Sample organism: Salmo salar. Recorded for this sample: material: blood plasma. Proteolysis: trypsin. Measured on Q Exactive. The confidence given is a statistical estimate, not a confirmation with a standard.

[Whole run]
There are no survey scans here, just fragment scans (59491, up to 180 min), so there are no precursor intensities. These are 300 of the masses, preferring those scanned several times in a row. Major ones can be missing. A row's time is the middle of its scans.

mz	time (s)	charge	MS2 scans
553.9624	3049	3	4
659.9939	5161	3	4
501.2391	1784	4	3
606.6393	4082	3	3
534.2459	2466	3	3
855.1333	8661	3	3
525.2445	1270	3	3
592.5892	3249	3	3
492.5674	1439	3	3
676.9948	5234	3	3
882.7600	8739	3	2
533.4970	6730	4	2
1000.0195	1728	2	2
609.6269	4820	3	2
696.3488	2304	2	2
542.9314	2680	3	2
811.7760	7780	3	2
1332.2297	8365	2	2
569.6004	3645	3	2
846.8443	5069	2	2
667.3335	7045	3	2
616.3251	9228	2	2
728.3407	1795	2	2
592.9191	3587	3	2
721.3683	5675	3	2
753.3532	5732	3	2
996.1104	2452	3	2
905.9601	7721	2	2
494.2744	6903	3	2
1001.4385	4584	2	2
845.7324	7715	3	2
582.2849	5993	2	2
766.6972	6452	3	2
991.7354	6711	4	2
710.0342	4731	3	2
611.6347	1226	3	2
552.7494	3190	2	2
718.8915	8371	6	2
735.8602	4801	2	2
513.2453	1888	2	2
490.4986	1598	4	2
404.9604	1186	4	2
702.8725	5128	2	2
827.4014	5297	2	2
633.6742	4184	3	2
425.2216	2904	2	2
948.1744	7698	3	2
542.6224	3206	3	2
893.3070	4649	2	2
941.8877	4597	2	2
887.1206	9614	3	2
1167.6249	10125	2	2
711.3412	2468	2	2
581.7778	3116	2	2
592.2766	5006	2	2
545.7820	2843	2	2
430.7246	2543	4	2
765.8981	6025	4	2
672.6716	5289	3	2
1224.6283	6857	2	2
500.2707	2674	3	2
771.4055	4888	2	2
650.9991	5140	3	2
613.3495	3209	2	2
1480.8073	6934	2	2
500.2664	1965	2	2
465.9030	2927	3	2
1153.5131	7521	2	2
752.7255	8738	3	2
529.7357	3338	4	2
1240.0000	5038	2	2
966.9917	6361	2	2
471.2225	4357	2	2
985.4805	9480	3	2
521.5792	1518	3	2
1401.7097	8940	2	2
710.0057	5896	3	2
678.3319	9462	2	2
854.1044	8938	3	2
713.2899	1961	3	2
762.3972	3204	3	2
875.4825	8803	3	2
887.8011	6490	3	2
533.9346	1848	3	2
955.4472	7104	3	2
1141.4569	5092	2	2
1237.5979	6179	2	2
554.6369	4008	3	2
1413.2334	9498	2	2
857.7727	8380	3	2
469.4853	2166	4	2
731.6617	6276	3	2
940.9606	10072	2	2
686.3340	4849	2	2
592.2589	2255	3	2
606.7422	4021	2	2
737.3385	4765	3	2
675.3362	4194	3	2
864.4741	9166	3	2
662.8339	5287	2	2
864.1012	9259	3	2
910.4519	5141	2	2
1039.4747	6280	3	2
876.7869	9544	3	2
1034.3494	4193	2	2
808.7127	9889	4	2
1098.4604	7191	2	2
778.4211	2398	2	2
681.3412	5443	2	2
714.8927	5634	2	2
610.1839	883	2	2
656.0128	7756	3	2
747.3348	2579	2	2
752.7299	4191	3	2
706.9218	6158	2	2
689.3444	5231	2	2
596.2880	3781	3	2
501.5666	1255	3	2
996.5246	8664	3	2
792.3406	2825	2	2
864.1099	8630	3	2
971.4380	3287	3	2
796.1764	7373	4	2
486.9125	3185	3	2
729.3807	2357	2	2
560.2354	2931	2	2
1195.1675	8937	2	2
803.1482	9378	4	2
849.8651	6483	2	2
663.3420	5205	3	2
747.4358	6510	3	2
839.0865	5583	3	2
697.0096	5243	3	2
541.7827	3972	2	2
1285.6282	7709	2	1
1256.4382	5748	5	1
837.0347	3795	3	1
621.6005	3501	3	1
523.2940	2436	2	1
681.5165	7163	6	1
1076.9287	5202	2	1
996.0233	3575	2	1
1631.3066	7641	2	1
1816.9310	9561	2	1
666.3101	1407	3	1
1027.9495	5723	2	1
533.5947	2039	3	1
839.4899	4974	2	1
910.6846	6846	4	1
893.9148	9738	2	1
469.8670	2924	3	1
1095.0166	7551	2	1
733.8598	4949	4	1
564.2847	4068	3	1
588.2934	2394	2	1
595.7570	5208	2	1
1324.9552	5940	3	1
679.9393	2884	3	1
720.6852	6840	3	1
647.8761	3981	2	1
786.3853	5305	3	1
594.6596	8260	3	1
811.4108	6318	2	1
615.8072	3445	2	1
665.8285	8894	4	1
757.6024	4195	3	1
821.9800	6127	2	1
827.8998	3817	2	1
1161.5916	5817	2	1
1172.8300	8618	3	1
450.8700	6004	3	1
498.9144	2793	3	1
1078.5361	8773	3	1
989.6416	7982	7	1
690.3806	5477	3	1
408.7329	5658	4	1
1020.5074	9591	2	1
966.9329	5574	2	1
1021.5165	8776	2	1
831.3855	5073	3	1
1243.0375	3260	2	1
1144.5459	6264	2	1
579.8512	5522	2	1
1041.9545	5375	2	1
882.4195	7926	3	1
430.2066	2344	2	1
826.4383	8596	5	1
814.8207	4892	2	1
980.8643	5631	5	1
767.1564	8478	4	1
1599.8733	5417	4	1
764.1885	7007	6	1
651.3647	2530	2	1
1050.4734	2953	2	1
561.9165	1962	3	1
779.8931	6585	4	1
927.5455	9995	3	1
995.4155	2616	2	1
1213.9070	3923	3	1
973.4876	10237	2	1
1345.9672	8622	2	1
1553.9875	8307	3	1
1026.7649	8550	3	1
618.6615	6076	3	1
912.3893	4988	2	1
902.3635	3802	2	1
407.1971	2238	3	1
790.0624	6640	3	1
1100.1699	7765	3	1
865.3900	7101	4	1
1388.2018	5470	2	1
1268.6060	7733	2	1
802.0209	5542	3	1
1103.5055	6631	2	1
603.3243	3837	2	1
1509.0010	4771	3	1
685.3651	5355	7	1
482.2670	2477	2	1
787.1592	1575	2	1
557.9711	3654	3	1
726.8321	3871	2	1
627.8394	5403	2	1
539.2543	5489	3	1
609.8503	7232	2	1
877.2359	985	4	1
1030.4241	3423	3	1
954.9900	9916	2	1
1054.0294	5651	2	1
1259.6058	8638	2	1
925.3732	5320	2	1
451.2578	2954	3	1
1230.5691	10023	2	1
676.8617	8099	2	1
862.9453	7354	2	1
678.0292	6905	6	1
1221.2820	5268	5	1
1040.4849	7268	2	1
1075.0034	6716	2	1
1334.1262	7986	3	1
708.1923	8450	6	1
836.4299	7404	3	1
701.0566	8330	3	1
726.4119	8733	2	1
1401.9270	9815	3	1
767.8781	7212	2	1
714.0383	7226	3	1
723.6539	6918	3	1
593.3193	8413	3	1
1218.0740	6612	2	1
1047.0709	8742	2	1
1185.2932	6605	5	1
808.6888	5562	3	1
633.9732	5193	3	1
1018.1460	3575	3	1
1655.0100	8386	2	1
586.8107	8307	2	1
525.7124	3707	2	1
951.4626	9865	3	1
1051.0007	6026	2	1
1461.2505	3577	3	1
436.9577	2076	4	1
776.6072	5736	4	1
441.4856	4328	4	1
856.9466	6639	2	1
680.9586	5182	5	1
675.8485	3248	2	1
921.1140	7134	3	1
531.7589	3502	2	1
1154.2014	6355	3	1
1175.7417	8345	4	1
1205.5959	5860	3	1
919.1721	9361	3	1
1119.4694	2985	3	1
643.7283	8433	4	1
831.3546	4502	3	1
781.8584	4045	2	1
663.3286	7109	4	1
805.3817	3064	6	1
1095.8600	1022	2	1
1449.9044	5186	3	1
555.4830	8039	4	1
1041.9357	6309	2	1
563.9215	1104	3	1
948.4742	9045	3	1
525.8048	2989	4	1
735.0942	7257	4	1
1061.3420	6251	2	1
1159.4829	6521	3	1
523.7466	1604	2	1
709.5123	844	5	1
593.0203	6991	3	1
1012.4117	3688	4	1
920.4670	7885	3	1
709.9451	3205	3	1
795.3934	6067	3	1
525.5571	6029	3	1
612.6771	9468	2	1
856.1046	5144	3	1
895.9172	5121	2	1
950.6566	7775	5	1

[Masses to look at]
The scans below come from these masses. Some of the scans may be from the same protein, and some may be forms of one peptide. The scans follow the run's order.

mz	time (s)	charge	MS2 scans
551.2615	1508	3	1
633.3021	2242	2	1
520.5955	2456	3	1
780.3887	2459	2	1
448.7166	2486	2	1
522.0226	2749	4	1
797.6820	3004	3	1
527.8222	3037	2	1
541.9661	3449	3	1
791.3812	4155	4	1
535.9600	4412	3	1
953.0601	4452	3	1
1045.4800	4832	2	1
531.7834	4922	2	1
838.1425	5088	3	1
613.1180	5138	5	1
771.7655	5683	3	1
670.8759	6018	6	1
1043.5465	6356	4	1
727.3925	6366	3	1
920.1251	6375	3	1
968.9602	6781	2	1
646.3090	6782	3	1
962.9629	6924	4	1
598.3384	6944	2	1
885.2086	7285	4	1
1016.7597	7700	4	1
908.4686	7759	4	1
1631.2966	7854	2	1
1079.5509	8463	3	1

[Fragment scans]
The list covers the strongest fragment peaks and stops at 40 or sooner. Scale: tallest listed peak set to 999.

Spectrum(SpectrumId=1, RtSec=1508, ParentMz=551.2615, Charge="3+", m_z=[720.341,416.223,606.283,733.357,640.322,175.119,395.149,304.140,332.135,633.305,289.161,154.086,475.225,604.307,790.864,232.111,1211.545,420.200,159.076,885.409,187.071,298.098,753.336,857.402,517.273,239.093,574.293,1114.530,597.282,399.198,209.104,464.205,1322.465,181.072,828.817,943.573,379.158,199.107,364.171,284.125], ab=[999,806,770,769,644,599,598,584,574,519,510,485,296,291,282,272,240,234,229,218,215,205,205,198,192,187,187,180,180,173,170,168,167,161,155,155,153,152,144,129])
Assignment: ADGEVRQEYSTPSGR (near certain)
Protein: Vitellogenin (LOC100136426, A0A1S3P927)
Labelled peaks:
159.08: a2
175.12: y1
187.07: b2
399.20: y4-NH3
416.22: y4
517.27: y5
604.31: y6
640.32: y11²⁺
733.36: y13²⁺
790.86: y14²⁺
885.41: b8

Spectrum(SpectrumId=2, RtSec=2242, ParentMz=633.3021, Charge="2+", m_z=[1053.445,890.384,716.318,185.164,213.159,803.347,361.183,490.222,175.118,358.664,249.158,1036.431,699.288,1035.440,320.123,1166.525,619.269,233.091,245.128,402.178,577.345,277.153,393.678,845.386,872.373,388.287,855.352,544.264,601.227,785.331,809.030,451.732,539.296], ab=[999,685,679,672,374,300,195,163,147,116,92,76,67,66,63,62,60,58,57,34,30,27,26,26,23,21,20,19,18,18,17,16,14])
Assignment: VLYSSPEEGER (near certain)
Protein: Fibronectin (LOC106593628, A0ABM3D583)
Labelled peaks:
175.12: y1
185.16: a2
213.16: b2
249.16: LY-CO internal
277.15: LY internal
358.66: y6²⁺
361.18: y3
402.18: y7²⁺
490.22: y4
619.27: y5
699.29: y6-NH3
716.32: y6
785.33: y7-H2O
803.35: y7
872.37: y8-H2O
890.38: y8
1035.44: y9-H2O
1036.43: y9-NH3
1053.45: y9
1166.53: y10

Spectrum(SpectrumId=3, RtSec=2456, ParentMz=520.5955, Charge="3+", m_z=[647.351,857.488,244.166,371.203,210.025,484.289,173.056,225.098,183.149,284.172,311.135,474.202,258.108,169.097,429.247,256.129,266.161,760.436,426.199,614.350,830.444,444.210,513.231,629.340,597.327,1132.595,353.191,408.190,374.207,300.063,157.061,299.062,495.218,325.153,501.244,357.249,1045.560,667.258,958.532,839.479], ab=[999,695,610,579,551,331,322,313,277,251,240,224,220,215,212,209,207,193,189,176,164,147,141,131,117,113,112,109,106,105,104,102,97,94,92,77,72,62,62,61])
Assignment: GDSPASSTPIYISHK (near certain)
Protein: Fibronectin (LOC106593628, A0ABM3D583)
Labelled peaks:
169.10: PA internal
173.06: b2
225.10: SH internal
256.13: SPA internal
266.16: y2-H2O
284.17: y2
353.19: y3-H2O
371.20: y3
374.21: PIY internal
429.25: y7²⁺
444.21: PASST internal
484.29: y4
501.24: YISH internal
629.34: y5-H2O
647.35: y5
760.44: y6
839.48: y7-H2O
857.49: y7
958.53: y8
1045.56: y9
1132.60: y10

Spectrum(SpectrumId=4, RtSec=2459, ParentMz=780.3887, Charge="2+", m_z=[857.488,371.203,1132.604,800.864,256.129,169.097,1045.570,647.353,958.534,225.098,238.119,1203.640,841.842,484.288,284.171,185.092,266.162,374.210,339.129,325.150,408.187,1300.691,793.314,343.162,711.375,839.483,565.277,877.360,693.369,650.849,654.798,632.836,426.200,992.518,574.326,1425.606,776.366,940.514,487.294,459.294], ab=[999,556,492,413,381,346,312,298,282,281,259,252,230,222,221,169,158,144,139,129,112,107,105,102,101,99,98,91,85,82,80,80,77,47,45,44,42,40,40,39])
The same neutral mass as scan 3, at another charge and at about the same time. The peaks in common include scan 3's y2, y3, y4, y5, y7, y8, y9 and y10.
Assignment: GDSPASSTPIYISHK (very likely)
Protein: Fibronectin (LOC106593628, A0ABM3D583)
Labelled peaks:
169.10: PA internal
185.09: SP internal
225.10: SH internal
238.12: SPA-H2O internal
256.13: SPA internal
266.16: y2-H2O
284.17: y2
339.13: b4-H2O
343.16: SPAS internal
371.20: y3
374.21: PIY internal
484.29: y4
487.29: PIYI internal
574.33: PIYIS internal
647.35: y5
650.85: y12²⁺
839.48: y7-H2O
857.49: y7
958.53: y8
1045.57: y9
1132.60: y10
1203.64: y11
1300.69: y12

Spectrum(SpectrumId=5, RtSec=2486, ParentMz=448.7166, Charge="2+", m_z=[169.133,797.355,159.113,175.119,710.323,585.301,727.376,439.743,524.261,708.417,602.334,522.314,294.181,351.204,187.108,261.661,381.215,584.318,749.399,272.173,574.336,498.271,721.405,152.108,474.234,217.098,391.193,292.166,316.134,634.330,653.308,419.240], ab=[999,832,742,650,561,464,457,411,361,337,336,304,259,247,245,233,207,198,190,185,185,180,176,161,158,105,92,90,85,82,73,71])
Assignment: VSGEWYR (near certain)
Protein: Oncoprotein-induced transcript 3 protein (oit3, A0ABM3DHJ1)
Labelled peaks:
159.11: a2
175.12: y1
187.11: b2
524.26: y3
653.31: y4
710.32: y5
797.36: y6

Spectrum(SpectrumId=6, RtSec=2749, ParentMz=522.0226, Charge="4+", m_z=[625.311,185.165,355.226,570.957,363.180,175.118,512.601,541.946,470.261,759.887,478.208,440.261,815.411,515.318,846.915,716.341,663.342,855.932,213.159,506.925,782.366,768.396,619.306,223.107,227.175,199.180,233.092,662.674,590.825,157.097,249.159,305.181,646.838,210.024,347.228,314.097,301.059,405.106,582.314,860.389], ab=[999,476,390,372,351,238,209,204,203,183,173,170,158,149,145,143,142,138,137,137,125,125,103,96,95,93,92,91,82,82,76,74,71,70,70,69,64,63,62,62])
Relative to scan 2, the neutral mass is about 819.47 Da heavier. Recurring here: that scan's b2 and y1. Moved by the same mass, divided by the ion's charge: that scan's y6²⁺ to 768.40 (y13²⁺ here).
Assignment: VLYSSPEEGERELRPAPR (likely)
Protein: Fibronectin (LOC106593628, A0ABM3D583), if the peptide is right
Labelled peaks:
175.12: y1
185.17: a2
213.16: b2
355.23: y6²⁺
440.26: y4
512.60: y13³⁺
582.31: y10-NH3²⁺
590.83: y10²⁺
646.84: y11-NH3²⁺
662.67: y17³⁺
759.89: y13-NH3²⁺
768.40: y13²⁺
846.92: y15-NH3²⁺

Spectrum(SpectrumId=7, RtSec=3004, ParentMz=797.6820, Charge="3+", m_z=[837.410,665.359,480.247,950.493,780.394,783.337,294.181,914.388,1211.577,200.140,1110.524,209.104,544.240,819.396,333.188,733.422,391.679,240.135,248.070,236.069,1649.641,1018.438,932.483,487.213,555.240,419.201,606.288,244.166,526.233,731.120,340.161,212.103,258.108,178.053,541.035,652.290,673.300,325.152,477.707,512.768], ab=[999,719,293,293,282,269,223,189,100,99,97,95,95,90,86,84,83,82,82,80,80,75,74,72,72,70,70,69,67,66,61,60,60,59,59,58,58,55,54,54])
Assignment: QEEKGPMMSC[Carbamidomethyl]TC[Carbamidomethyl]LGN[Deamidated]GKGEFK selected as M+2 (very likely)
Protein: Fibronectin (LOC106593628, A0ABM3D583)
Labelled peaks:
248.07: SC[Carbamidomethyl] internal
258.11: b2
294.18: y2
333.19: y6²⁺
391.68: b7-H2O²⁺
419.20: y8²⁺
480.25: y4
555.24: b5-NH3
606.29: y11²⁺
652.29: b6-NH3
665.36: y6
780.39: y7
783.34: b7-NH3
819.40: y8-H2O
837.41: y8
914.39: b8-NH3
932.48: y9-H2O
950.49: y9
1018.44: b9
1110.52: y10
1211.58: y11

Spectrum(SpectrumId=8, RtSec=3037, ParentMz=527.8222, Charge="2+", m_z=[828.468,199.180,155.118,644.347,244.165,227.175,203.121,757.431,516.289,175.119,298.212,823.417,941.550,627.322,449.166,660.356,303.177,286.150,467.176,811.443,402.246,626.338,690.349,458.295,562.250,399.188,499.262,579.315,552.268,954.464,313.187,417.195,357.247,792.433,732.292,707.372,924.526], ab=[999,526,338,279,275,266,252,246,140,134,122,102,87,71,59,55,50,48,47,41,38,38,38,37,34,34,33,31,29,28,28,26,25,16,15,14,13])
Assignment: IIALQNVQR (near certain)
Protein: Fibronectin (LOC106593628, A0ABM3D583)
Labelled peaks:
175.12: y1
199.18: a2
227.18: b2
286.15: y2-NH3
298.21: b3
303.18: y2
313.19: ALQ internal
402.25: y3
499.26: y4-NH3
516.29: y4
627.32: y5-NH3
644.35: y5
757.43: y6
811.44: y7-NH3
828.47: y7
924.53: y8-NH3
941.55: y8
Looks chimeric with: VMYSDTLPK, 2+, precursor 527.27. Ions: y2 244.17, y3 357.25, y4 458.30, y6 660.36, y7 823.42, y8 954.46

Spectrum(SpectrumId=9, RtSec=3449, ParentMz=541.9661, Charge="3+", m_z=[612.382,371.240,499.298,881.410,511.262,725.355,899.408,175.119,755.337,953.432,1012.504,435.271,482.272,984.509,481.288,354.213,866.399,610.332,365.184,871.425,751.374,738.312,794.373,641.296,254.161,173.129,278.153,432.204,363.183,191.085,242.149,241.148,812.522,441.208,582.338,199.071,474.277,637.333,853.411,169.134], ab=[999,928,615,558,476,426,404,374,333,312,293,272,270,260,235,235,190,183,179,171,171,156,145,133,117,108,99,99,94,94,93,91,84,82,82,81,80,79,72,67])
Assignment: RPGAEVDSSLLQPVR (near certain)
Protein: Fibronectin (LOC106593628, A0ABM3D583)
Labelled peaks:
175.12: y1
242.15: LQ internal
254.16: b2
354.21: y3-NH3
363.18: b7²⁺
371.24: y3
441.21: b9-H2O²⁺
481.29: y4-H2O
482.27: y4-NH3
499.30: y4
511.26: b5
582.34: a6
610.33: b6
612.38: y5
725.36: b7
794.37: b8-H2O
881.41: b9-H2O
984.51: a10
1012.50: b10

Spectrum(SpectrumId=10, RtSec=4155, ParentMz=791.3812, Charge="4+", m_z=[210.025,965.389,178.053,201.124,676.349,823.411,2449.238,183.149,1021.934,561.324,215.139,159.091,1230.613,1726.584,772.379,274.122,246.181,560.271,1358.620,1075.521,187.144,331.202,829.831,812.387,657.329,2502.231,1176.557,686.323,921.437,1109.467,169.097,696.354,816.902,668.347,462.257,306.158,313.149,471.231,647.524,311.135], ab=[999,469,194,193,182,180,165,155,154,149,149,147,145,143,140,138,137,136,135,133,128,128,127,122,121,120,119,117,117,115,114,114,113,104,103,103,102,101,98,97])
Assignment: GDSPASSTPIYISHKTDVEGPTNMDVTDVK selected as M+1 (toss-up)
Protein: Fibronectin (LOC106593628, A0ABM3D583), if the peptide is right
Labelled peaks:
246.18: y2
462.26: y4
560.27: y10²⁺
561.32: y5
676.35: y6
921.44: y8
1176.56: y11

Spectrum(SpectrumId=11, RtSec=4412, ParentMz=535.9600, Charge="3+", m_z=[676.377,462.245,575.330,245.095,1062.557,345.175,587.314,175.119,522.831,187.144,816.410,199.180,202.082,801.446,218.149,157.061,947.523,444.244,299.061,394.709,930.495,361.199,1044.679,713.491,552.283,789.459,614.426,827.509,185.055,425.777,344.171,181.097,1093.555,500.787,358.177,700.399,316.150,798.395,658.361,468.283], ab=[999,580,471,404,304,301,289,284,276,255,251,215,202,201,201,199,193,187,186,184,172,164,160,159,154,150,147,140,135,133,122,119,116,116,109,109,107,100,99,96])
Assignment: ISDVKDSAITLTWR selected as M+1 (near certain)
Protein: Fibronectin (LOC106593628, A0ABM3D583)
Labelled peaks:
175.12: y1
316.15: b3
344.17: y2-NH3
361.20: y2
462.25: y3
575.33: y4
587.31: y10-NH3²⁺
658.36: y5-H2O
676.38: y5
789.46: y6
798.40: b8-H2O
816.41: b8
930.50: y8-NH3
947.52: y8
1062.56: y9

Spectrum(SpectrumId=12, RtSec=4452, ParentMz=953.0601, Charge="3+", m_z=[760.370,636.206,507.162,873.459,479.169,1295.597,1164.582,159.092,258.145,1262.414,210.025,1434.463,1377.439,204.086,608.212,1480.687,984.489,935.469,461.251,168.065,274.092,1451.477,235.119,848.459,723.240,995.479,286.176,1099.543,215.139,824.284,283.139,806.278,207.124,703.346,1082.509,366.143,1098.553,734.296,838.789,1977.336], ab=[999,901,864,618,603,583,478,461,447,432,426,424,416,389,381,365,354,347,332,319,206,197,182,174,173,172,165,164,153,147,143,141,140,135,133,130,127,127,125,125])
Assignment: C[Pyro-carbamidomethyl]EPHESTC[Carbamidomethyl]YDDGKMYQIGNQWQK (likely)
Protein: Fibronectin (LOC106593628, A0ABM3D583), if the peptide is right
Labelled peaks:
159.09: immonium W
207.12: PH-CO internal
235.12: PH internal
258.15: y2-NH3
461.25: y3
479.17: a4
507.16: b4
608.21: a5
636.21: b5
703.35: y5
723.24: b6
760.37: y6
806.28: b7-H2O
824.28: b7
838.79: b14-NH3²⁺
873.46: y7
984.49: y8-NH3
1164.58: y9
1262.41: b10
1295.60: y10
1377.44: b11
1434.46: b12

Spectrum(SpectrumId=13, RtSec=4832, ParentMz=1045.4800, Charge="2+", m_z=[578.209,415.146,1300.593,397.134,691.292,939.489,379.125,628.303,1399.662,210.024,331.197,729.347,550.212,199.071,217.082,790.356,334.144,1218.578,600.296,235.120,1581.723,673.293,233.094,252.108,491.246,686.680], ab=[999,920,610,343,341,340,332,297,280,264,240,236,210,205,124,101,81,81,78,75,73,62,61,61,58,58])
Assignment: [Gln->pyro-Glu]-QSSEYLVSC[Carbamidomethyl]NPLTHTNEK (near certain)
Protein: Fibronectin (LOC106593628, A0ABM3D583)
Labelled peaks:
199.07: b2
217.08: SE internal
397.13: b4-H2O
415.15: b4
491.25: y4
550.21: a5
578.21: b5
628.30: y5
691.29: b6
729.35: y6
790.36: b7
939.49: y8
1300.59: y11
1399.66: y12

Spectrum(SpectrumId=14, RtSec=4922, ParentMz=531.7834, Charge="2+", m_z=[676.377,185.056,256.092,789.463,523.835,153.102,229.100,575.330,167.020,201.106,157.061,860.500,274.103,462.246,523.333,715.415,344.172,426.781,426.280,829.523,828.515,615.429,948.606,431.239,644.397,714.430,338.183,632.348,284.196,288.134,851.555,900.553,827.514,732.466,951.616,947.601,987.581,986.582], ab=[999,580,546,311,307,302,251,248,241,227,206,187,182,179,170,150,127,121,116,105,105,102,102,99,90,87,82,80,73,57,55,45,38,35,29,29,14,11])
Assignment: DSAITLTWR (near certain)
Protein: Fibronectin (LOC106593628, A0ABM3D583)
Labelled peaks:
185.06: b2-H2O
256.09: b3-H2O
274.10: b3
288.13: TW internal
344.17: y2-NH3
462.25: y3
575.33: y4
676.38: y5
789.46: y6
860.50: y7

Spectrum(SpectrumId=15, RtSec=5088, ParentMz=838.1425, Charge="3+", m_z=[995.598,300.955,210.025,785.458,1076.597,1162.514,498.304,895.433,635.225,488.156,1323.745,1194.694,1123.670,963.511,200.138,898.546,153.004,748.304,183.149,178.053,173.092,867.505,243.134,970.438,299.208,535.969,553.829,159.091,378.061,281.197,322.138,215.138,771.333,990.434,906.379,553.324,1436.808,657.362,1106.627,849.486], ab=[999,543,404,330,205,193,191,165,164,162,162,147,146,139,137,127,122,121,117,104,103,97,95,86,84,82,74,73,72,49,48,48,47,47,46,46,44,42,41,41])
Assignment: AKVETITGYLIEAQPLGGSRPAIK (very likely)
Protein: Fibronectin (LOC106593628, A0ABM3D583)
Labelled peaks:
200.14: b2
215.14: TI internal
243.13: IE internal
281.20: b3-H2O
299.21: b3
322.14: TGY internal
498.30: y10²⁺
553.32: y11-H2O²⁺
785.46: y8
898.55: y9
963.51: b9
995.60: y10
1076.60: b10
1106.63: y11-NH3
1123.67: y11
1194.69: y12
1323.75: y13
1436.81: y14

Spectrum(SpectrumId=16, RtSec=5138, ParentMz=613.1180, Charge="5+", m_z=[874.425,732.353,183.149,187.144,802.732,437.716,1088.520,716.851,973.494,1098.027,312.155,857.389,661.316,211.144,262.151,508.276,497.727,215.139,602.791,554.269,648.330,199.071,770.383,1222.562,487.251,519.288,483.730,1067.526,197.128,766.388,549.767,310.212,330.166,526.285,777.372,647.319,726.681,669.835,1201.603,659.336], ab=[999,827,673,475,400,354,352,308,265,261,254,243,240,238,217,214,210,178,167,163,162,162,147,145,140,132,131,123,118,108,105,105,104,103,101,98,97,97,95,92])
Assignment: ESLLTLPLPNRPGGYDHLDVPEEKESR (very likely)
Protein: Fibronectin (LOC106593628, A0ABM3D583)
Labelled peaks:
183.15: LP-CO internal
187.14: LT-CO internal
197.13: VP internal
199.07: b2-H2O
211.14: LP internal
215.14: LT internal
262.15: y2
312.16: b3-H2O
330.17: b3
437.72: y7²⁺
487.25: y8²⁺
519.29: y4
526.29: b5-H2O
648.33: y5
661.32: y11-NH3²⁺
669.84: y11²⁺
732.35: y19³⁺
777.37: y6
874.43: y7
973.49: y8
1088.52: y9
1098.03: y19²⁺
1201.60: y10

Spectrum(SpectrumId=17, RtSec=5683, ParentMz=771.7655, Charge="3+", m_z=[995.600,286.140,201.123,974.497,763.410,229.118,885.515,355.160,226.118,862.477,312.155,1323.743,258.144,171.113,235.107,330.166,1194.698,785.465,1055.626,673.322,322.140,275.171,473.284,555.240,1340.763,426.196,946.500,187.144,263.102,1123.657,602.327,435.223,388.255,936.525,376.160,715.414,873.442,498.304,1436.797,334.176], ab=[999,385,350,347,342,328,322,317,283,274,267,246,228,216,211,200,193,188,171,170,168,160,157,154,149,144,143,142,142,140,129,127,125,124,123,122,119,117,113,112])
Against scan 15, the neutral mass is about 199.13 Da lighter. Shared peaks include scan 15's y8, y10, y10²⁺, y11, y12 and y13.
Assignment: VETITGYLIEAQPLGGSRPAIK (very likely)
Protein: Fibronectin (LOC106593628, A0ABM3D583)
Labelled peaks:
201.12: a2
229.12: b2
312.16: b3-H2O
322.14: TGY internal
330.17: b3
334.18: GYL internal
426.20: EAQP internal
435.22: ITGY internal
498.30: y10²⁺
785.47: y8
995.60: y10
1123.66: y11
1194.70: y12
1323.74: y13

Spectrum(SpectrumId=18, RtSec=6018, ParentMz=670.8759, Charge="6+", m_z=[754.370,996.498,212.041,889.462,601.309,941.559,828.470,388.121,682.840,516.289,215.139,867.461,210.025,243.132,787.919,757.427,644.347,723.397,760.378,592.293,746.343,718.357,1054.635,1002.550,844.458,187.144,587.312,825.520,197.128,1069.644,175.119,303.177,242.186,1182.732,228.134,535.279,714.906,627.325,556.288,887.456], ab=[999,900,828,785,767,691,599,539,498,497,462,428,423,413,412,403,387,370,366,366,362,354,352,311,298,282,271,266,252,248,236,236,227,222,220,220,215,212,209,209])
Assignment: ELTPRPHAGQNYATISGLRPGTEYIIKIIALQNVQR selected as M+2 (very likely)
Protein: Fibronectin (LOC106593628, A0ABM3D583)
Labelled peaks:
175.12: y1
215.14: a2
228.13: VQ internal
242.19: IK internal
243.13: b2
303.18: y2
516.29: y4
535.28: b10-H2O²⁺
601.31: b11²⁺
627.33: y5-NH3
644.35: y5
682.84: b12²⁺
718.36: b13²⁺
757.43: y6
828.47: y7
941.56: y8
1054.64: y9
1182.73: y10

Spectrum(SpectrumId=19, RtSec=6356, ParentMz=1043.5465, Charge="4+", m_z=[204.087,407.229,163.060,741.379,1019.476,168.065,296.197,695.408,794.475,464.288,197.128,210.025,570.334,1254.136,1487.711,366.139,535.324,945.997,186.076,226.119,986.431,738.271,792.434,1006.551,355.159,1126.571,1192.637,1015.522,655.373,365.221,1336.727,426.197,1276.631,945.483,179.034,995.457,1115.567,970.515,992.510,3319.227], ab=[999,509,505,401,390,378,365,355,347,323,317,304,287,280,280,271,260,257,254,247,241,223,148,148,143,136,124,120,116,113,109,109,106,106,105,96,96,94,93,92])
Assignment: VPVVSVNVPGGSPFGFPEKDTGIPQEAQTQTTIAWKPYK selected as M+1 (toss-up)
Protein: Fibronectin (LOC106593628, A0ABM3D583), if the peptide is right
Labelled peaks:
197.13: b2
296.20: b3
355.16: PQE internal
407.23: y3
426.20: PQEA internal
464.29: b5-H2O
535.32: y4
695.41: b7
792.43: y6
794.48: b8
945.48: y16²⁺
1336.73: b14

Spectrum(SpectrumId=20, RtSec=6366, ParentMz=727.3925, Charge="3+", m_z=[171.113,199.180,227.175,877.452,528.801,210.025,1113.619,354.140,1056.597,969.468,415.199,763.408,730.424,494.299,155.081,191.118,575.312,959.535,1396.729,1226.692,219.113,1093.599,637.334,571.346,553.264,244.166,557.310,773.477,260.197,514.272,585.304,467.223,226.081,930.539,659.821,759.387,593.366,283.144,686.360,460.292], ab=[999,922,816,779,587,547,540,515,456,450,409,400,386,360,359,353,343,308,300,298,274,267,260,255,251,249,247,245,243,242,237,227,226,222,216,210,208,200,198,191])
Assignment: AVVPGLM[Oxidation]VATMYTVHVYALK selected as M+1 (toss-up) or AVVP[Oxidation]GLMVATMYTVHVYALK selected as M+1 (long shot) or AVVPGLMVATM[Oxidation]YTVHVYALK selected as M+1 (long shot)
These differ only in where the modification sits.
Protein: Fibronectin (LOC106593628, A0ABM3D583)
Labelled peaks, taking the likeliest candidate:
171.11: b2
260.20: y2
415.20: PGLM[Oxidation] internal
494.30: y4
514.27: PGLM[Oxidation]V internal
585.30: PGLM[Oxidation]VA internal
593.37: y5
637.33: y17³⁺
730.42: y6
930.54: y8
1093.60: y9
1396.73: y12

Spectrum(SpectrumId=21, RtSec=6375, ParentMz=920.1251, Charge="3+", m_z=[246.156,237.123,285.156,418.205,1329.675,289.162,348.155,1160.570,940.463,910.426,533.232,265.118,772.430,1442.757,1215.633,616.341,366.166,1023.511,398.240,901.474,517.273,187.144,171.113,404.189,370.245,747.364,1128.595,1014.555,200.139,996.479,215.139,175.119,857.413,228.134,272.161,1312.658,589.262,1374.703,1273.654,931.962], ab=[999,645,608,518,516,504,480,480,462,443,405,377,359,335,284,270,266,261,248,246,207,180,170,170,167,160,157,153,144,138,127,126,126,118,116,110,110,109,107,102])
Assignment: TYTITGLEPGTSYTIHIYTIN[Deamidated]GDAR (near certain)
Protein: Fibronectin (LOC106593628, A0ABM3D583)
Labelled peaks:
171.11: GL internal
175.12: y1
187.14: TI-CO internal
215.14: TI internal
237.12: a2
246.16: y2
265.12: b2
272.16: ITG internal
348.16: b3-H2O
366.17: b3
418.21: y4
533.23: y5
747.36: y7
910.43: y8
940.46: y17²⁺
996.48: y18-NH3²⁺
1023.51: y9
1160.57: y10
1273.65: y11
1374.70: y12

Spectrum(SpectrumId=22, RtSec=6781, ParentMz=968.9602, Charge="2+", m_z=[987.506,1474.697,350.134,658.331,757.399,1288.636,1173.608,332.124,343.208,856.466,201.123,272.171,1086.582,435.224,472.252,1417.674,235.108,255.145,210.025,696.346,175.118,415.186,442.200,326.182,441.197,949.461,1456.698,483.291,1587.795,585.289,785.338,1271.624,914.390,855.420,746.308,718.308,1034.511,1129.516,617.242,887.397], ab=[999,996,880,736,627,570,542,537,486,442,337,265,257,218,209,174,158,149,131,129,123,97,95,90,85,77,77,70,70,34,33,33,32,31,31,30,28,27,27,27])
Assignment: FSDIGEDSVMVVWEAPR (near certain)
Protein: Fibronectin (LOC106593628, A0ABM3D583)
Labelled peaks:
175.12: y1
235.11: b2
255.15: y2-NH3
272.17: y2
326.18: y3-NH3
332.12: b3-H2O
343.21: y3
350.13: b3
472.25: y4
658.33: y5
757.40: y6
856.47: y7
987.51: y8
1086.58: y9
1173.61: y10
1288.64: y11
1417.67: y12
1456.70: y13-H2O
1474.70: y13
1587.80: y14

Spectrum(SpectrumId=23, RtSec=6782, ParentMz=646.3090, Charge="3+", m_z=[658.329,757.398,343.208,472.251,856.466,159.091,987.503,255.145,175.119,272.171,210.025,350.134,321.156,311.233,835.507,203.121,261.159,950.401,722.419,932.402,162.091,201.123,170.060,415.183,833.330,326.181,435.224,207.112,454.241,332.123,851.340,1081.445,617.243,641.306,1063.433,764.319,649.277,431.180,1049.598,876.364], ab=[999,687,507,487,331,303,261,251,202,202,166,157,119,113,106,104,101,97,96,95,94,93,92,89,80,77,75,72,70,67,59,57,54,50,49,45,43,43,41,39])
Same neutral mass as scan 22, in a different charge state and at about the same time. Shared peaks include scan 22's y1, y2, y3, y4, y5, y6, y7 and y8.
Assignment: FSDIGEDSVMVVWEAPR (near certain)
Protein: Fibronectin (LOC106593628, A0ABM3D583)
Labelled peaks:
159.09: immonium W
175.12: y1
207.11: a2
255.15: y2-NH3
272.17: y2
321.16: y5-NH3²⁺
326.18: y3-NH3
332.12: b3-H2O
343.21: y3
350.13: b3
415.18: DIGE internal
431.18: EDSV internal
454.24: y4-H2O
472.25: y4
641.31: y5-NH3
649.28: b6
658.33: y5
757.40: y6
833.33: b8-H2O
851.34: b8
856.47: y7
932.40: b9-H2O
950.40: b9
987.50: y8
1063.43: b10-H2O
1081.45: b10

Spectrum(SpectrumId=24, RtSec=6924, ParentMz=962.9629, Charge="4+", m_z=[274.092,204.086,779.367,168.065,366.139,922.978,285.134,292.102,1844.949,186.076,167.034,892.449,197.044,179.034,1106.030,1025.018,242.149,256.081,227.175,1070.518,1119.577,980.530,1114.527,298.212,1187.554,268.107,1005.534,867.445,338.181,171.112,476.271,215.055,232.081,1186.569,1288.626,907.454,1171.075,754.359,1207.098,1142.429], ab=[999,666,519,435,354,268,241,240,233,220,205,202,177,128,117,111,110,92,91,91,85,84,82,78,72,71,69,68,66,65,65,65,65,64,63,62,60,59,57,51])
Assignment: FHPDSNDDDVKELN[Deamidated]VGGATNTFLLQNLLPNTEYR selected as M+1 (long shot) or FHPDSNDDDVKELNVGGATN[Deamidated]TFLLQNLLPNTEYR selected as M+1 (long shot)
Protein: Fibronectin (LOC106593628, A0ABM3D583), if the peptide is right
Labelled peaks, taking the likeliest candidate:
285.13: b2
338.18: y2
779.37: y6
892.45: y7
1005.53: y8
1119.58: y9
1142.43: b10

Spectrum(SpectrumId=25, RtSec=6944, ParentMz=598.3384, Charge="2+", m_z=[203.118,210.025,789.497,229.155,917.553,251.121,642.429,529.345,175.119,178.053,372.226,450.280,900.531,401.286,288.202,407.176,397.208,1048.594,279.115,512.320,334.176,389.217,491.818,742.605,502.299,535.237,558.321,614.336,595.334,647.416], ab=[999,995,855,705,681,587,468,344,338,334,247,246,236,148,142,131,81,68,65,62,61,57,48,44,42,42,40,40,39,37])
Assignment: FMQFIQLLR (near certain)
Protein: Vitellogenin (LOC100136426, A0A1S3P927)
Labelled peaks:
175.12: y1
251.12: a2
279.12: b2
288.20: y2
389.22: QFI internal
401.29: y3
407.18: b3
502.30: FIQL internal
512.32: y4-NH3
529.35: y4
642.43: y5
789.50: y6
900.53: y7-NH3
917.55: y7
1048.59: y8

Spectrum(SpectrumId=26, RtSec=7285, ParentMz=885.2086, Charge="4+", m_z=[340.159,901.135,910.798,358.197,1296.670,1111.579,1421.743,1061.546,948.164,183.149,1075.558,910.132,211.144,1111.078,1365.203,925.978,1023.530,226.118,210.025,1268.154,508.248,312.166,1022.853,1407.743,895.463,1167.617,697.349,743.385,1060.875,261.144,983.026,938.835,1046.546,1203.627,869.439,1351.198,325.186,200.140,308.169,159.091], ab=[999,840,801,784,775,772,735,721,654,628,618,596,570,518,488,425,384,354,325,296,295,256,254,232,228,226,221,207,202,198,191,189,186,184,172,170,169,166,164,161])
Assignment: KVNIQC[Carbamidomethyl]PIEC[Carbamidomethyl]LRPELLADALAEGHIPQNPLE (very likely)
Protein: Fibronectin (LOC106593628, A0ABM3D583)
Labelled peaks:
211.14: b2-NH3
261.14: y2
308.17: GHI internal
325.19: b3-NH3
340.16: PQN internal
358.20: y3
697.35: y6
743.39: b6
869.44: b14²⁺
910.13: b24³⁺
925.98: b15²⁺
1022.85: b27³⁺
1060.88: b28³⁺
1075.56: b18²⁺
1111.08: b19²⁺
1111.58: b19²⁺ M+1
1167.62: b20²⁺

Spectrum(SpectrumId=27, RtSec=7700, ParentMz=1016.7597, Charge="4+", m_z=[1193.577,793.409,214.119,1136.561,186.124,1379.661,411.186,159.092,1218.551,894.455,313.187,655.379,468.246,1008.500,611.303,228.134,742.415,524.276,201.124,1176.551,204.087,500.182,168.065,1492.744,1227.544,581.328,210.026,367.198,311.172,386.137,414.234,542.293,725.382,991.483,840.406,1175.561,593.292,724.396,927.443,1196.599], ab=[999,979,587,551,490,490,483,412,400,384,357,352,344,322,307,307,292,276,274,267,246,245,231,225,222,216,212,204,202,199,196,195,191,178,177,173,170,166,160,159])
Assignment: NVVTQLSPPTDLSTQSNADTGELTVLWGGANTPDITGYK selected as M+3 (very likely)
Protein: Fibronectin (LOC106593628, A0ABM3D583)
Labelled peaks:
159.09: immonium W
186.12: a2
201.12: VT internal
214.12: b2
313.19: b3
367.20: y3
411.19: PPTD internal
414.23: b4
468.25: y4
524.28: PPTDL internal
542.29: b5
581.33: y5
611.30: PPTDLS internal
655.38: b6
724.40: b7-H2O
725.38: b7-NH3
742.42: b7
793.41: y7
894.46: y8
991.48: y9-NH3
1008.50: y9
1136.56: y11
1175.56: y12-H2O
1176.55: y12-NH3
1193.58: y12
1379.66: y13
1492.74: y14

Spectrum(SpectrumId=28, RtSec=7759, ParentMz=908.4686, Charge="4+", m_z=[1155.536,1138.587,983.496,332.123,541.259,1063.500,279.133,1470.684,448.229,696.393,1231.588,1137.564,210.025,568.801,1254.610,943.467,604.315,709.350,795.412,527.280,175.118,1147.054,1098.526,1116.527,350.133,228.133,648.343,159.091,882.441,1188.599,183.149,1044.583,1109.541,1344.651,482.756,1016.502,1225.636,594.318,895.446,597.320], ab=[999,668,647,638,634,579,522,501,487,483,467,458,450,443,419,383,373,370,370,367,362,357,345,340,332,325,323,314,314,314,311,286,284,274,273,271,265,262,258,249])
Assignment: TPSTPLVGTQATAIPAPTNLDISEVGDTSFTVSWR selected as M+1 (likely) or TPSTPLVGTQATAIPAPTN[Deamidated]LDISEVGDTSFTVSWR (long shot)
Either deamidation, or the instrument picked a heavier isotope.
Protein: Fibronectin (LOC106593628, A0ABM3D583)
Labelled peaks, taking the likeliest candidate:
159.09: immonium W
175.12: y1
228.13: NL internal
448.23: y3
541.26: PTNLD internal
594.32: PAPTNL internal
597.32: b6
648.34: y5
696.39: b7
795.41: y6
882.44: y7
983.50: y8
1098.53: y9
1137.56: b12-NH3
1155.54: y10
1225.64: b13
1254.61: y11
1470.68: y13

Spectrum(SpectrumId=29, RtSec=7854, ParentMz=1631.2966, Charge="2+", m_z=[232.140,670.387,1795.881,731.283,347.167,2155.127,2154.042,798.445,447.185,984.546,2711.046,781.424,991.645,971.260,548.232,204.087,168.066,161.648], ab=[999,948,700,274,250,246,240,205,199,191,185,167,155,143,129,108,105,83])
Assignment: DVTSDSGSIFVSGLTPGTEYTYSVQPIIN[Deamidated]GR (toss-up)
Protein: Fibronectin (LOC106593628, A0ABM3D583), if the peptide is right
Labelled peaks:
232.14: y2
347.17: y3
548.23: PGTEY internal
670.39: y6
731.28: b8-H2O
781.42: y7-NH3
798.45: y7
984.55: y9
1795.88: y16

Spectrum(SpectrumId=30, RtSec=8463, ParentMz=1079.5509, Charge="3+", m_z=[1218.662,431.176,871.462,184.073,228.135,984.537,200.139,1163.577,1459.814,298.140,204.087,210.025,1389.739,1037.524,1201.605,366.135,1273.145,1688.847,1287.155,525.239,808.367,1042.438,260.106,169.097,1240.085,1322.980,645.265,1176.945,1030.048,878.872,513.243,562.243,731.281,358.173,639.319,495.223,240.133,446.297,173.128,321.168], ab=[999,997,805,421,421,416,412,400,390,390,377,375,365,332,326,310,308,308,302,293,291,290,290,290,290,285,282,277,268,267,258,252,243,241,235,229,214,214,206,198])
Assignment: no reliable match

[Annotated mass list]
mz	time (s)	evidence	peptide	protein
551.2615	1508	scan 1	ADGEVRQEYSTPSGR	Vitellogenin (A0A1S3P927)
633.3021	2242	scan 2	VLYSSPEEGER	Fibronectin (A0ABM3D583)
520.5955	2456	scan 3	GDSPASSTPIYISHK	Fibronectin (A0ABM3D583)
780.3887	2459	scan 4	GDSPASSTPIYISHK	Fibronectin (A0ABM3D583)
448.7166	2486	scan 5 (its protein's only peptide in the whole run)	VSGEWYR	oit3 (rests on one peptide)
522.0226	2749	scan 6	VLYSSPEEGERELRPAPR (uncertain)	Fibronectin (A0ABM3D583), if the peptide is right
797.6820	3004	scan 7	QEEKGPMMSC[Carbamidomethyl]TC[Carbamidomethyl]LGN[Deamidated]GKGEFK selected as M+2	Fibronectin (A0ABM3D583)
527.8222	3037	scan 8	IIALQNVQR	Fibronectin (A0ABM3D583)
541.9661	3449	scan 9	RPGAEVDSSLLQPVR	Fibronectin (A0ABM3D583)
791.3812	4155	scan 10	GDSPASSTPIYISHKTDVEGPTNMDVTDVK selected as M+1 (uncertain)	Fibronectin (A0ABM3D583), if the peptide is right
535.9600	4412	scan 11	ISDVKDSAITLTWR selected as M+1	Fibronectin (A0ABM3D583)
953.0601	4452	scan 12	C[Pyro-carbamidomethyl]EPHESTC[Carbamidomethyl]YDDGKMYQIGNQWQK (uncertain)	Fibronectin (A0ABM3D583), if the peptide is right
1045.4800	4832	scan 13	[Gln->pyro-Glu]-QSSEYLVSC[Carbamidomethyl]NPLTHTNEK	Fibronectin (A0ABM3D583)
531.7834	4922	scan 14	DSAITLTWR	Fibronectin (A0ABM3D583)
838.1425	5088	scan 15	AKVETITGYLIEAQPLGGSRPAIK	Fibronectin (A0ABM3D583)
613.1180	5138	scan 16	ESLLTLPLPNRPGGYDHLDVPEEKESR	Fibronectin (A0ABM3D583)
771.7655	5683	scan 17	VETITGYLIEAQPLGGSRPAIK	Fibronectin (A0ABM3D583)
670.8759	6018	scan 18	ELTPRPHAGQNYATISGLRPGTEYIIKIIALQNVQR selected as M+2	Fibronectin (A0ABM3D583)
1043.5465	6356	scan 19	VPVVSVNVPGGSPFGFPEKDTGIPQEAQTQTTIAWKPYK selected as M+1 (uncertain)	Fibronectin (A0ABM3D583), if the peptide is right
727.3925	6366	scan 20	AVVPGLM[Oxidation]VATMYTVHVYALK selected as M+1 (site uncertain)	Fibronectin (A0ABM3D583)
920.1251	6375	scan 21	TYTITGLEPGTSYTIHIYTIN[Deamidated]GDAR	Fibronectin (A0ABM3D583)
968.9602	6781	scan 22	FSDIGEDSVMVVWEAPR	Fibronectin (A0ABM3D583)
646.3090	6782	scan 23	FSDIGEDSVMVVWEAPR	Fibronectin (A0ABM3D583)
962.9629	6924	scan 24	FHPDSNDDDVKELN[Deamidated]VGGATNTFLLQNLLPNTEYR selected as M+1 (only a guess)	Fibronectin (A0ABM3D583), if the peptide is right
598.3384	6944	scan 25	FMQFIQLLR	Vitellogenin (A0A1S3P927)
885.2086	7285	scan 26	KVNIQC[Carbamidomethyl]PIEC[Carbamidomethyl]LRPELLADALAEGHIPQNPLE	Fibronectin (A0ABM3D583)
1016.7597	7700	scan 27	NVVTQLSPPTDLSTQSNADTGELTVLWGGANTPDITGYK selected as M+3	Fibronectin (A0ABM3D583)
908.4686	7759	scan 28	TPSTPLVGTQATAIPAPTNLDISEVGDTSFTVSWR selected as M+1 (uncertain)	Fibronectin (A0ABM3D583)
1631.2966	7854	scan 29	DVTSDSGSIFVSGLTPGTEYTYSVQPIIN[Deamidated]GR (uncertain)	Fibronectin (A0ABM3D583), if the peptide is right
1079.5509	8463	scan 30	unlabelled	-

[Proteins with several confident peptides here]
- Scans 1 and 25: 2 peptides of Vitellogenin (LOC100136426, A0A1S3P927). These scans cover residues 333-341 and 1531-1545 of its 1659 residues.
- Scans 2, 3, 4, 7, 8, 9, 11, 13, 14, 15, 16, 17, 18, 20, 21, 22, 23, 26, 27 and 28: 18 peptides of Fibronectin (LOC106593628, A0ABM3D583). These scans cover residues 1013-1029, 1176-1214, 1628-1642, 1768-1778, 1813-1847, 1881-1900, 1926-1963, 1972-1996, 2055-2090, 2103-2129, 2243-2260, 2383-2403, 2451-2465 and 2475-2505 of its 2505 residues. Scans 6, 10, 12, 19, 24 and 29 may belong here too.